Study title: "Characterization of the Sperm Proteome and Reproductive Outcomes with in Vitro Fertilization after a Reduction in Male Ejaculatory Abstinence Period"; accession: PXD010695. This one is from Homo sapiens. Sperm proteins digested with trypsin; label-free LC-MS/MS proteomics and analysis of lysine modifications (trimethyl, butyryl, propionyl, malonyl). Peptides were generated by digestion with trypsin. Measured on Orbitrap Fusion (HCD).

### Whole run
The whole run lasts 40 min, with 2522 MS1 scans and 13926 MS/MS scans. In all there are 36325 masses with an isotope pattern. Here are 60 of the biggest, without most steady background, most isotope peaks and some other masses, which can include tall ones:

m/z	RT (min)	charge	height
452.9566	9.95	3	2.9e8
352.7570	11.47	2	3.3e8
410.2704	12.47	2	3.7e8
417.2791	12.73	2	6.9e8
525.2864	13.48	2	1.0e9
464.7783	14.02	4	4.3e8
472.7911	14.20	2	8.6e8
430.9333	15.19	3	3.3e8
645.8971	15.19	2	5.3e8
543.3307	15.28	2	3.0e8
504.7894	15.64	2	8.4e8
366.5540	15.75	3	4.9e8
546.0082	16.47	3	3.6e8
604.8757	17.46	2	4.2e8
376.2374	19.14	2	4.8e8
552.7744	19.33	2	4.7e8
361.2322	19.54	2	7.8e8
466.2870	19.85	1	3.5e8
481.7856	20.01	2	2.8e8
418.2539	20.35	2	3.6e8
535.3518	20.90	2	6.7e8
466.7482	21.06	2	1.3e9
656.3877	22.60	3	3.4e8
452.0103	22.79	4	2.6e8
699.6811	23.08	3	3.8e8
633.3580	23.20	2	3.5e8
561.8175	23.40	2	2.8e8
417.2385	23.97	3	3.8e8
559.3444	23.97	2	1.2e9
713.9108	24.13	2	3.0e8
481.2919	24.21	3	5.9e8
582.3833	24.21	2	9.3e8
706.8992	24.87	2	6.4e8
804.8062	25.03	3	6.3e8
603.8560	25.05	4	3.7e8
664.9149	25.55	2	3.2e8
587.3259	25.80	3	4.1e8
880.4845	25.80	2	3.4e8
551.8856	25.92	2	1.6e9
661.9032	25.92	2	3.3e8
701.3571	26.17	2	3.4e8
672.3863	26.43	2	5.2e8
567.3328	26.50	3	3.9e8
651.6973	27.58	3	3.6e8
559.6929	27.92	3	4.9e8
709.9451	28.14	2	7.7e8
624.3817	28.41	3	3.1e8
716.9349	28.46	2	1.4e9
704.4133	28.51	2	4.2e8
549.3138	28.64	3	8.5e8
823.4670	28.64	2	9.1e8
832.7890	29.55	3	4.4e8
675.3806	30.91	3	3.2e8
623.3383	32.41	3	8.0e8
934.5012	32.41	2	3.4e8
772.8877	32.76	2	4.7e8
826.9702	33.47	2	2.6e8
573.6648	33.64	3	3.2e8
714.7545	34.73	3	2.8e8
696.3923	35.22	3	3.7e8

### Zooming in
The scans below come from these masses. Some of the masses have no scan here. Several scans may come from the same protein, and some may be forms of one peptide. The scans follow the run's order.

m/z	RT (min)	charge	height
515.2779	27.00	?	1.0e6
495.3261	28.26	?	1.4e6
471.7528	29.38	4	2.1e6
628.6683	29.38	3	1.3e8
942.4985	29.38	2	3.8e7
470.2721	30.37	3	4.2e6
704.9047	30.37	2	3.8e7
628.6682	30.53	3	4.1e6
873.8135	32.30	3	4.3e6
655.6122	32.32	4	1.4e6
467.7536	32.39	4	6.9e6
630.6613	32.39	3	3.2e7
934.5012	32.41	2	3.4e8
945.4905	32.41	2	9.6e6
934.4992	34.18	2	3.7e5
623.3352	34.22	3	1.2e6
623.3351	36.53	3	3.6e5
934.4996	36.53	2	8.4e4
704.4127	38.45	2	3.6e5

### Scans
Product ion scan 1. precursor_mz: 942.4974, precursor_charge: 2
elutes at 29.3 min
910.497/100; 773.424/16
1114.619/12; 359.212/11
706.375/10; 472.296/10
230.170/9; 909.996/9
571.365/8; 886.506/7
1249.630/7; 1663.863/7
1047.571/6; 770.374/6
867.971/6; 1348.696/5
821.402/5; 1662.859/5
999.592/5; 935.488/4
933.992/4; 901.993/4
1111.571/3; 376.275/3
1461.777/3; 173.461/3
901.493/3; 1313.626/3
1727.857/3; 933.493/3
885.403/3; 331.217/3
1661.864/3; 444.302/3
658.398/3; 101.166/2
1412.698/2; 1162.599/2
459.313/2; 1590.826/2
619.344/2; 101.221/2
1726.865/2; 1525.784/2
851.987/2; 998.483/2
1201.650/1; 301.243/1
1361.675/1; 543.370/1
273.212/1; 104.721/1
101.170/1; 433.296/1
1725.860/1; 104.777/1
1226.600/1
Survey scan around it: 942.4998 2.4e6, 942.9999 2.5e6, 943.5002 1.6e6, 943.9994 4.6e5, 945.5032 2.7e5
Likeliest peptide: [+229.1629]-EIVSDLIDSC[+57.0215]M[+15.9949]K[+229.1629]
How sure: 99%
Alternatives: -
What each peak is:
910.50: precursor-64^2
773.42: b5
1114.62: b8
359.21: b1
706.38: y4-64
472.30: b2
230.17: cleaved tag
571.37: b3
886.51: b6
1249.63: y9-64
1047.57: y7-64
770.37: y4
1348.70: y10-64
821.40: y5-64
999.59: b7
933.99: precursor-17^2
1111.57: y7
376.28: y1
1461.78: y11-64
1313.63: y9
933.49: precursor-18^2
885.40: y5
331.22: a1
444.30: a2
658.40: b4
1412.70: y10
1162.60: y8-64
459.31: y2-64
619.34: y3-64
1525.78: y11
998.48: y6
1201.65: b9
1361.68: b10
543.37: a3
1226.60: y8

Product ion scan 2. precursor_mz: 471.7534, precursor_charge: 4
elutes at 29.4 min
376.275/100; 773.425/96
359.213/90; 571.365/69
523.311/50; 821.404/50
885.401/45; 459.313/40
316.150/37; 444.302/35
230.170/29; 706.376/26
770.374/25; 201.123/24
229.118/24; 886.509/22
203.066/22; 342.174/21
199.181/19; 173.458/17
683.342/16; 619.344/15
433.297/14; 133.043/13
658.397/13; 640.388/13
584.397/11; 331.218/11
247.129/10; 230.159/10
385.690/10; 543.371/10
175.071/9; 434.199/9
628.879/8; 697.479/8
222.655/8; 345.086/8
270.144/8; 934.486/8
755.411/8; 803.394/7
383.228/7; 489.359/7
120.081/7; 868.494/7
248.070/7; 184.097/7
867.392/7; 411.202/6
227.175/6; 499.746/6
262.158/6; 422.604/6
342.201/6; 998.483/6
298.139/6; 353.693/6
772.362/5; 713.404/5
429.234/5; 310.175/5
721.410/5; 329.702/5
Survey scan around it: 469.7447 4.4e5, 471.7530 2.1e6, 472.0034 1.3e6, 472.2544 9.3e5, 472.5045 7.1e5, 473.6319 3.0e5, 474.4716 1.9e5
The same neutral mass as scan 1, at another charge and at about the same time. Recurring here: that scan's b3, b4, b5, b6, y1, y4, y5 and y6.
Likeliest peptide: [+229.1629]-EIVSDLIDSC[+57.0215]M[+15.9949]K[+229.1629]
How sure: 99%
Alternatives: -
What each peak is:
376.28: y1
773.43: b5
359.21: b1
571.37: b3
523.31: y2
821.40: y5-64
885.40: y5
459.31: y2-64
316.15: internal-SDL
444.30: a2
230.17: cleaved tag
706.38: y4-64
770.37: y4
201.12: internal-DL-28
229.12: internal-DL
886.51: b6
203.07: internal-SD
342.17: y3^2
199.18: internal-LI-28
683.34: y3
619.34: y3-64
133.04: C(cam) immonium
658.40: b4
640.39: b4-18
331.22: a1
230.16: y2-64^2
385.69: y4^2
543.37: a3
175.07: internal-SD-28
434.20: y5-18^2
934.49: y6-64
755.41: b5-18
868.49: b6-18
248.07: internal-SC[+57.0215]
867.39: y5-18
227.18: internal-LI
499.75: y6^2
262.16: y2^2
342.20: internal-DLI
998.48: y6
298.14: internal-SDL-18
353.69: y4-64^2
429.23: internal-SDLI
310.18: y3-64^2

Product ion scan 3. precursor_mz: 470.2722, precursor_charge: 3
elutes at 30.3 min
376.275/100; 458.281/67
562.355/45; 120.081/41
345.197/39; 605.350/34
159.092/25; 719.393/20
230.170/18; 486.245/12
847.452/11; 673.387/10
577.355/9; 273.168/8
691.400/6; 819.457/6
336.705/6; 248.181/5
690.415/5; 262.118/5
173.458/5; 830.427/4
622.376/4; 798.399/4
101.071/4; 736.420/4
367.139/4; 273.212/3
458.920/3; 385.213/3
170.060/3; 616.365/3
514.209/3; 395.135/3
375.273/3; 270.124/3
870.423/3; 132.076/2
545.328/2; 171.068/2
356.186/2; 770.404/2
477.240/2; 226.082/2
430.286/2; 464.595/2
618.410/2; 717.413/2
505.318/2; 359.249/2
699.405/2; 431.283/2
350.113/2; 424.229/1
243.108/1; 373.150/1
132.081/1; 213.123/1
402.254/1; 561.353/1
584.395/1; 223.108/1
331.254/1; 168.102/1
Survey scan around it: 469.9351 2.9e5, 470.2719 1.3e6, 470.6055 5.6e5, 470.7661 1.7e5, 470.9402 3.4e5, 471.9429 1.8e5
Likeliest peptide: [+229.1629]-N[+0.9840]LFNQWK[+229.1629]
How sure: 99%
Alternatives: -
What each peak is:
376.28: y1
458.28: b2
562.36: y2
120.08: F immonium
345.20: b1
605.35: b3
159.09: W immonium
719.39: b4
230.17: cleaved tag
847.45: b5
673.39: y3-17
577.36: a3
273.17: y2-17^2
691.40: a4
819.46: a5
690.42: y3
262.12: internal-FN
830.43: b5-17
101.07: Q immonium
545.33: y2-17
430.29: a2
464.60: precursor-17^3
359.25: y1-17
243.11: internal-NQ

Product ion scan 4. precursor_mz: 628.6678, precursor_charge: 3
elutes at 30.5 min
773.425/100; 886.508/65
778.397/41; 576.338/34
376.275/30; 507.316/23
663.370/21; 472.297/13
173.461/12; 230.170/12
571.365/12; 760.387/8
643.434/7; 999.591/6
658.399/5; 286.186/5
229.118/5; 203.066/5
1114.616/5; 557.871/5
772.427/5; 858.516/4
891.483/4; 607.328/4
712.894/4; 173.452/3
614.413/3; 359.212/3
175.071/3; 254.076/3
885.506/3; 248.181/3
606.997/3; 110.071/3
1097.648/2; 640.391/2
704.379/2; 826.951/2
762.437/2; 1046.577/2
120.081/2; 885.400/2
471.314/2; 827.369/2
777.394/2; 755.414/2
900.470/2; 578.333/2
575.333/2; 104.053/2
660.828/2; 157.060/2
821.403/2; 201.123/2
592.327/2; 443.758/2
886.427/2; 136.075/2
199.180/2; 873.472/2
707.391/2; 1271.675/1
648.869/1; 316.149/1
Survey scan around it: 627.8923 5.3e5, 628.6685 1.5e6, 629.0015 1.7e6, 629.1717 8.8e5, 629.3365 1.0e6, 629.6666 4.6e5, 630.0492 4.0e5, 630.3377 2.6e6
Same neutral mass as scan 1, at another charge. The peaks in common include scan 1's b3, b4, b5, b6, b7, b8, y1 and y5.
Likeliest peptide: [+229.1629]-EIVSDLIDSC[+57.0215]M[+15.9949]K[+229.1629]
How sure: 99%
Alternatives: -
What each peak is:
773.43: b5
886.51: b6
376.28: y1
472.30: b2
230.17: cleaved tag
571.37: b3
999.59: b7
658.40: b4
229.12: internal-DL
203.07: internal-SD
1114.62: b8
858.52: a6
359.21: b1
175.07: internal-SD-28
640.39: b4-18
885.40: y5
755.41: b5-18
104.05: M immonium
821.40: y5-64
201.12: internal-DL-28
316.15: internal-SDL

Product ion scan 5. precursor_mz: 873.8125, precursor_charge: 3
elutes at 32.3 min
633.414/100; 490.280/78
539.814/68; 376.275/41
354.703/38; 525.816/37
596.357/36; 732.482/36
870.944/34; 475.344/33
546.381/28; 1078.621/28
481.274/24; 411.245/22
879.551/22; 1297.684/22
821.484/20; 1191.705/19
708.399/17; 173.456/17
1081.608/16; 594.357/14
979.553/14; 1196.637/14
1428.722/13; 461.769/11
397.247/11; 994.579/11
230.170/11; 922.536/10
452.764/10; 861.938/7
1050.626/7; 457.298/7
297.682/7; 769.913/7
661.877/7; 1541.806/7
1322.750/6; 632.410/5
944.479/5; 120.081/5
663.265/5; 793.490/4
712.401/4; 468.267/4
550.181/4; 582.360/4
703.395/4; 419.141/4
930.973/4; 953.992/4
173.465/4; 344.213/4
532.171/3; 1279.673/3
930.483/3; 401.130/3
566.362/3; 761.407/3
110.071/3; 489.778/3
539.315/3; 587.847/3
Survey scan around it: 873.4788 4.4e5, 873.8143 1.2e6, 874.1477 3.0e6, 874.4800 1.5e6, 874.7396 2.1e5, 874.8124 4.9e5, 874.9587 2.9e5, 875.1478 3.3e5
Likeliest peptide: [+229.1629]-NLHNITGVLMTDSDFVSAVK[+229.1629]
How sure: 99%
Alternatives: -
What each peak is:
633.41: y4
490.28: b7^2
539.81: b8^2
376.28: y1
354.70: b4^2
596.36: b9^2
732.48: y5
870.94: b14^2
475.34: y2
546.38: y3
1078.62: b8
481.27: b7-18^2
411.25: b5^2
879.55: y6
1297.68: y10
821.48: b5
1191.71: b9
708.40: b4
1081.61: y8
594.36: b3
979.55: b7
1196.64: y9
1428.72: y11
461.77: b6^2
994.58: y7
230.17: cleaved tag
922.54: b6
452.76: b6-18^2
861.94: b14-18^2
1050.63: a8
457.30: b2
297.68: b3^2
769.91: b12^2
661.88: b10^2
1541.81: y12
1322.75: b10
944.48: b15^2
120.08: F immonium
793.49: a5
712.40: b11^2
703.40: b11-18^2
419.14: internal-TDSD
344.21: b1
1279.67: y10-18
566.36: a3
761.41: b12-17^2
110.07: H immonium
587.85: b9-17^2

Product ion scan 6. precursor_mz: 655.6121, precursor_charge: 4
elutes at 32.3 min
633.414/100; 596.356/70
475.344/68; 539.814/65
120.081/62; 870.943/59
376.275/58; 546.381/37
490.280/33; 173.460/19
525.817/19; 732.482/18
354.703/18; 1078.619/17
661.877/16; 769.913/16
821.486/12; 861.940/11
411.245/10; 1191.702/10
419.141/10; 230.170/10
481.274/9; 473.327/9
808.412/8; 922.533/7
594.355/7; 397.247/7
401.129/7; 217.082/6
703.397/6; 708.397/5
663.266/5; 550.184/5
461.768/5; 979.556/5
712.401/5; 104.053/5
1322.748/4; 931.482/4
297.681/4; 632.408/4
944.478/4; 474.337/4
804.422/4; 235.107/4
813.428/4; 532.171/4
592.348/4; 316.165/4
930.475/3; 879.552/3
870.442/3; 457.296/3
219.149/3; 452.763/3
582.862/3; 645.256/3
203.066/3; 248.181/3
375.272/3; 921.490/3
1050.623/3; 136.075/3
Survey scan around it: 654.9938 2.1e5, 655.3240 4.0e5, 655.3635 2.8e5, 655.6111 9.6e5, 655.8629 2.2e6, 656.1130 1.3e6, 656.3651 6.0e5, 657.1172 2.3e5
The same neutral mass as scan 5, at another charge and at about the same time. Shared peaks include scan 5's b14^2, b15^2, y1, y2, y3, y4, y5 and y6.
Likeliest peptide: [+229.1629]-NLHNITGVLMTDSDFVSAVK[+229.1629]
How sure: 99%
Alternatives: -
What each peak is:
633.41: y4
596.36: b9^2
475.34: y2
539.81: b8^2
120.08: F immonium
870.94: b14^2
376.28: y1
546.38: y3
490.28: b7^2
732.48: y5
354.70: b4^2
1078.62: b8
661.88: b10^2
769.91: b12^2
821.49: b5
861.94: b14-18^2
411.25: b5^2
1191.70: b9
419.14: internal-TDSD
230.17: cleaved tag
481.27: b7-18^2
922.53: b6
594.36: b3
217.08: internal-TD
703.40: b11-18^2
708.40: b4
461.77: b6^2
979.56: b7
712.40: b11^2
104.05: M immonium
1322.75: b10
297.68: b3^2
944.48: b15^2
804.42: b13-18^2
813.43: b13^2
879.55: y6
457.30: b2
452.76: b6-18^2
203.07: internal-DS
1050.62: a8

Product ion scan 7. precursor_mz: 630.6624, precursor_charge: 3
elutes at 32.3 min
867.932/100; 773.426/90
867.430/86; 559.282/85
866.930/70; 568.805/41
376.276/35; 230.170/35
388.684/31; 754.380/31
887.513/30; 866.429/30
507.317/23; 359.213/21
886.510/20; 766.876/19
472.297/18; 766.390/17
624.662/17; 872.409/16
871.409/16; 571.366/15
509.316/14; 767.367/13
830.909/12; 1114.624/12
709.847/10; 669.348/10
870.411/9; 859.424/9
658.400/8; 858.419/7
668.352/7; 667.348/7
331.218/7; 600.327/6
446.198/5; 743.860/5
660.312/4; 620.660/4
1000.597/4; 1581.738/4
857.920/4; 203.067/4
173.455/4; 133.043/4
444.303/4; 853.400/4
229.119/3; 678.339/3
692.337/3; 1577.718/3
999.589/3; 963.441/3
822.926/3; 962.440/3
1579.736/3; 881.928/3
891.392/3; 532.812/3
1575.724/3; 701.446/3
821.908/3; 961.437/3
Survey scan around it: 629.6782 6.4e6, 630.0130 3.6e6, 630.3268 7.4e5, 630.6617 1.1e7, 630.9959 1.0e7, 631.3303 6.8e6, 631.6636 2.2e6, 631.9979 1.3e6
Against scan 2, this peptide measures about 5.98 Da heavier. The peaks in common include that scan's b1, b3, b4, b5, b6 and y1. Moved by the same mass: that scan's y5 to 891.39.
Likeliest peptide: [+229.1629]-EIVSDLIDSC[+57.0215]MK[+229.1629], carrying a sodium ion in place of a proton (+21.982 Da) at an undetermined site
How sure: 90%
Alternatives: -
What each peak is:
773.43: b5
559.28: y7^2
376.28: y1
230.17: cleaved tag
754.38: y4
507.32: y2
359.21: b1
886.51: b6
472.30: b2
766.39: y11^2
624.66: precursor-18^3
571.37: b3
709.85: y10^2
658.40: b4
667.35: y3
331.22: a1
446.20: y5^2
660.31: y9^2
133.04: C(cam) immonium
444.30: a2
999.59: b7
891.39: y5

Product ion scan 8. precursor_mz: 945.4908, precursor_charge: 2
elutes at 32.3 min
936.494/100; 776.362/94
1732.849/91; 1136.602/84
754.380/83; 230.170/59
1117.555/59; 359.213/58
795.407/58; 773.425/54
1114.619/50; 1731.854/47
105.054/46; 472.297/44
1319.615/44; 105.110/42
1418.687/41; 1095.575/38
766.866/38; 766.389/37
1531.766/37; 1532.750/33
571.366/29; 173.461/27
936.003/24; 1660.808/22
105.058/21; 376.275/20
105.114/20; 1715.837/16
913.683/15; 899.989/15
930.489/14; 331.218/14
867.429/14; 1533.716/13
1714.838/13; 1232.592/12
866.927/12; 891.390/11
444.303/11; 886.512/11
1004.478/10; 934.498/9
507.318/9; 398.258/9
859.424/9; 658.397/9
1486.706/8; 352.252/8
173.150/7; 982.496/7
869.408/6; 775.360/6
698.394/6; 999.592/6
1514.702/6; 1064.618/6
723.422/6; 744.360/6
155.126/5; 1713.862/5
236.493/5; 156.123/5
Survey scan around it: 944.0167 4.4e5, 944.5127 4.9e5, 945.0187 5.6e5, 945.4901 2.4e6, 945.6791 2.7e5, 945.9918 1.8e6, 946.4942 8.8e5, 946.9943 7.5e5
Same neutral mass as scan 7, in a different charge state and at about the same time. Shared peaks include scan 7's b5, b6, b7, y1, y2, y4, y5 and y11^2.
Likeliest peptide: [+229.1629]-EIVSDLIDSC[+57.0215]MK[+229.1629] and a sodium ion in place of a proton (+21.982 Da), position not fixed by the fragments
How sure: 90%
Alternatives: -
What each peak is:
936.49: precursor-18^2
1136.60: b8
754.38: y4
230.17: cleaved tag
1117.56: y7
359.21: b1
773.43: b5
472.30: b2
1319.62: y9
1418.69: y10
766.39: y11^2
1531.77: y11
571.37: b3
376.28: y1
331.22: a1
1232.59: y8
891.39: y5
444.30: a2
886.51: b6
1004.48: y6
507.32: y2
658.40: b4
1486.71: a11
999.59: b7
1514.70: b11

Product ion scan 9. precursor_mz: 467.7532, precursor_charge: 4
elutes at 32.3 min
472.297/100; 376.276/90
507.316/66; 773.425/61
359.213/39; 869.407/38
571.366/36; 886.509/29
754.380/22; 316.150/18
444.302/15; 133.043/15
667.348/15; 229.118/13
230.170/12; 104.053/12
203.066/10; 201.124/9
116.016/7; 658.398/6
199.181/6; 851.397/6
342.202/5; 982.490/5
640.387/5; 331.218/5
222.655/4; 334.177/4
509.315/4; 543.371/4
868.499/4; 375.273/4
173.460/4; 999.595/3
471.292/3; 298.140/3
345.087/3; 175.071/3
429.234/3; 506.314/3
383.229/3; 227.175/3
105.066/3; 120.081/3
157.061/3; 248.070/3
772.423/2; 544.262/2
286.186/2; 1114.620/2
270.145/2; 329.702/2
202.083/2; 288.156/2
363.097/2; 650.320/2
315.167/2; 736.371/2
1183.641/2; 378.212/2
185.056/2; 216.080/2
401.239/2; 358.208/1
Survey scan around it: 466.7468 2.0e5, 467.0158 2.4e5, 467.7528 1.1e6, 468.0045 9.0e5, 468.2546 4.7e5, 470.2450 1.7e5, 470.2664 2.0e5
Compared with scan 1, this peptide measures about 16.00 Da lighter. The peaks in common include that scan's b2, b3, b4, b5, b6, b7, b8 and y1. Shifted by that mass: that scan's y4 to 754.38, y5 to 869.41, y6 to 982.49.
Likeliest peptide: [+229.1629]-EIVSDLIDSC[+57.0215]MK[+229.1629]
How sure: 99%
Alternatives: -
What each peak is:
472.30: b2
376.28: y1
507.32: y2
773.43: b5
359.21: b1
869.41: y5
571.37: b3
886.51: b6
754.38: y4
316.15: internal-SDL
444.30: a2
133.04: C(cam) immonium
667.35: y3
229.12: internal-DL
230.17: cleaved tag
104.05: M immonium
203.07: internal-SD
201.12: internal-DL-28
658.40: b4
199.18: internal-LI-28
851.40: y5-18
342.20: internal-DLI
982.49: y6
640.39: b4-18
331.22: a1
334.18: y3^2
543.37: a3
868.50: b6-18
999.60: b7
298.14: internal-SDL-18
345.09: internal-DSC[+57.0215]-18
175.07: internal-SD-28
429.23: internal-SDLI
227.18: internal-LI
248.07: internal-SC[+57.0215]
1114.62: b8
363.10: internal-DSC[+57.0215]
650.32: y3-17
736.37: y4-18
1183.64: b9-18
185.06: internal-SD-18

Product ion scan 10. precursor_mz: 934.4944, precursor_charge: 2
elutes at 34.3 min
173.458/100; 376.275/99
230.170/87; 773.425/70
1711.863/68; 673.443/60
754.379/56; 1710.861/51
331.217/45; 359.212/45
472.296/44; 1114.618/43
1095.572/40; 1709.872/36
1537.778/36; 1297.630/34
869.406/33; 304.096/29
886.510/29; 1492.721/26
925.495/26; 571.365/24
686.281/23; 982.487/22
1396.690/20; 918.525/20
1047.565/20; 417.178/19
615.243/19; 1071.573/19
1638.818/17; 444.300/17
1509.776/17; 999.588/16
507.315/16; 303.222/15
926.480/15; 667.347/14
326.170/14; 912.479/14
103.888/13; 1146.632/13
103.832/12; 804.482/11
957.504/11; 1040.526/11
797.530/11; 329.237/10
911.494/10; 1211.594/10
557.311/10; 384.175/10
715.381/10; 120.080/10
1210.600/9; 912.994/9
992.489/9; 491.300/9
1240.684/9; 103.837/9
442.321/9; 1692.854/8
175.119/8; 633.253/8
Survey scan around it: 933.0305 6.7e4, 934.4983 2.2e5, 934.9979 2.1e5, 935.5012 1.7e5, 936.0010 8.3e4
Same neutral mass as scan 9, in a different charge state, but 2 min later. Shared peaks include scan 9's b7, b8, y1, y2, y3, y4, y5 and y6.
Likeliest peptide: [+229.1629]-EIVSDLIDSC[+57.0215]MK[+229.1629]
How sure: 90%
Alternatives: -
What each peak is:
376.28: y1
230.17: cleaved tag
773.43: b5
754.38: y4
331.22: a1
359.21: b1
472.30: b2
1114.62: b8
1095.57: y7
1297.63: y9
869.41: y5
886.51: b6
1492.72: b11
925.50: precursor-18^2
571.37: b3
982.49: y6
1396.69: y10
444.30: a2
1509.78: y11
999.59: b7
507.32: y2
667.35: y3
1211.59: y8 13C
1210.60: y8

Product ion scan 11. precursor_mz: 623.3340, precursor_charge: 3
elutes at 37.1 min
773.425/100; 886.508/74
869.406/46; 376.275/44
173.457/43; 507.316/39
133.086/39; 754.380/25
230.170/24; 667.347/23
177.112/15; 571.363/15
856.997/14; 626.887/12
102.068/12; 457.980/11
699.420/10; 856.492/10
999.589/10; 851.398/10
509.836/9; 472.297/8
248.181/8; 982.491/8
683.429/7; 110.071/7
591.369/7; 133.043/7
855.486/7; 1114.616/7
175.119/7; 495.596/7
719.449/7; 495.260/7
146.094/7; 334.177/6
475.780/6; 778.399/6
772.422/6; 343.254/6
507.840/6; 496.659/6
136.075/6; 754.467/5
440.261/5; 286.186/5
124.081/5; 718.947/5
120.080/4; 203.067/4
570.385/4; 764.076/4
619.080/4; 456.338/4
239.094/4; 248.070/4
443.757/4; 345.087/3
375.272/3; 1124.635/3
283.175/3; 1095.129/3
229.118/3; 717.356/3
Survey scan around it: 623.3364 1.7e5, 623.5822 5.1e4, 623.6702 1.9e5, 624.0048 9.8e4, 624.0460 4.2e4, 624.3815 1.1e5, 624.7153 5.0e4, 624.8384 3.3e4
Same neutral mass as scan 9, in a different charge state, but 5 min later. Shared peaks include scan 9's b8, y1, y2, y3, y3^2, y4, y5 and y6.
Likeliest peptide: [+229.1629]-EIVSDLIDSC[+57.0215]MK[+229.1629]
How sure: 98%
Alternatives: -
What each peak is:
773.43: b5
886.51: b6
869.41: y5
376.28: y1
507.32: y2
754.38: y4
230.17: cleaved tag
667.35: y3
571.36: b3
999.59: b7
851.40: y5-18
472.30: b2
982.49: y6
133.04: C(cam) immonium
1114.62: b8
334.18: y3^2
203.07: internal-SD
248.07: internal-SC[+57.0215]
229.12: internal-DL

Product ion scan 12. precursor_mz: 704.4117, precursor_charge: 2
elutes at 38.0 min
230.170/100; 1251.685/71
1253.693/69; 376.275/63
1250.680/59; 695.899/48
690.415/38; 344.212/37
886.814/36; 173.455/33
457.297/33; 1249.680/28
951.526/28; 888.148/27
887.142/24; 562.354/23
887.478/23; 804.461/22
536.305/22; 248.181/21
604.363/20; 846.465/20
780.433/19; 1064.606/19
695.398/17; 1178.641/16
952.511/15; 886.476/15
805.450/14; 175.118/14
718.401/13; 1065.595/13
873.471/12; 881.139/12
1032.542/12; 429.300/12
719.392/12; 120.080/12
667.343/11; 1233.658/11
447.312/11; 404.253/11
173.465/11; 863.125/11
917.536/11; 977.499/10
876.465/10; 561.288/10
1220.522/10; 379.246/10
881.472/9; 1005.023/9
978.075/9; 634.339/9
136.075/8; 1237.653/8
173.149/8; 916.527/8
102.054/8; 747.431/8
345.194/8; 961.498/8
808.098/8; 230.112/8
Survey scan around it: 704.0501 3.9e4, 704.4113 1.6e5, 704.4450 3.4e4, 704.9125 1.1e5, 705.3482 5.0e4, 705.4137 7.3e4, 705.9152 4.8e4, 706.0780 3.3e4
Relative to scan 3, the neutral mass is about 0.99 Da lighter. The peaks in common include that scan's y1, y2 and y3. Moved by the same mass: that scan's b1 to 344.21, b2 to 457.30, b3 to 604.36, b4 to 718.40, b5 to 846.47.
Likeliest peptide: [+229.1629]-NLFNQWK[+229.1629]
How sure: 99%
Alternatives: -
What each peak is:
230.17: cleaved tag
376.28: y1
695.90: precursor-17^2
690.42: y3
344.21: b1
457.30: b2
951.53: y5
562.35: y2
804.46: y4
604.36: b3
846.47: b5
1064.61: y6
695.40: precursor-18^2
718.40: b4
1032.54: b6
429.30: a2
120.08: F immonium

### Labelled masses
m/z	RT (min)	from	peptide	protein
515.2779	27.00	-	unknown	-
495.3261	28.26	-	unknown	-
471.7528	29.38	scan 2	[+229.1629]-EIVSDLIDSC[+57.0215]M[+15.9949]K[+229.1629]	AKAP4
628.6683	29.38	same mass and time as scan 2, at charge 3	[+229.1629]-EIVSDLIDSC[+57.0215]M[+15.9949]K[+229.1629]	AKAP4
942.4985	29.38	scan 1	[+229.1629]-EIVSDLIDSC[+57.0215]M[+15.9949]K[+229.1629]	AKAP4
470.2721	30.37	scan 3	[+229.1629]-N[+0.9840]LFNQWK[+229.1629]	AKAP4
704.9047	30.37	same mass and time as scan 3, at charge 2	[+229.1629]-N[+0.9840]LFNQWK[+229.1629]	AKAP4
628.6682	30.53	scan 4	[+229.1629]-EIVSDLIDSC[+57.0215]M[+15.9949]K[+229.1629]	AKAP4
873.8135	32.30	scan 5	[+229.1629]-NLHNITGVLMTDSDFVSAVK[+229.1629]	AKAP4
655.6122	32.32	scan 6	[+229.1629]-NLHNITGVLMTDSDFVSAVK[+229.1629]	AKAP4
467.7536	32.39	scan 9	[+229.1629]-EIVSDLIDSC[+57.0215]MK[+229.1629]	AKAP4
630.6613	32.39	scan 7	[+229.1629]-EIVSDLIDSC[+57.0215]MK[+229.1629] + a sodium ion in place of a proton (+21.982 Da) (site open)	AKAP4
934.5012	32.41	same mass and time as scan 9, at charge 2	[+229.1629]-EIVSDLIDSC[+57.0215]MK[+229.1629]	AKAP4
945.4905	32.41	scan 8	[+229.1629]-EIVSDLIDSC[+57.0215]MK[+229.1629] + a sodium ion in place of a proton (+21.982 Da) (site open)	AKAP4
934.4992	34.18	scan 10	[+229.1629]-EIVSDLIDSC[+57.0215]MK[+229.1629]	AKAP4
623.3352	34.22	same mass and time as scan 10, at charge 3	[+229.1629]-EIVSDLIDSC[+57.0215]MK[+229.1629]	AKAP4
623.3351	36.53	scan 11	[+229.1629]-EIVSDLIDSC[+57.0215]MK[+229.1629]	AKAP4
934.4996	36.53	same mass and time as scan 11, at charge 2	[+229.1629]-EIVSDLIDSC[+57.0215]MK[+229.1629]	AKAP4
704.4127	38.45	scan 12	[+229.1629]-NLFNQWK[+229.1629]	AKAP4

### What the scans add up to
- Scans 1, 2, 3, 4, 5, 6, 7, 8, 9, 10, 11 and 12: 3 peptides of A-kinase anchor protein 4 (AKAP4, Q5JQC9). These scans cover residues 377-408 and 410-416 of its 854 residues.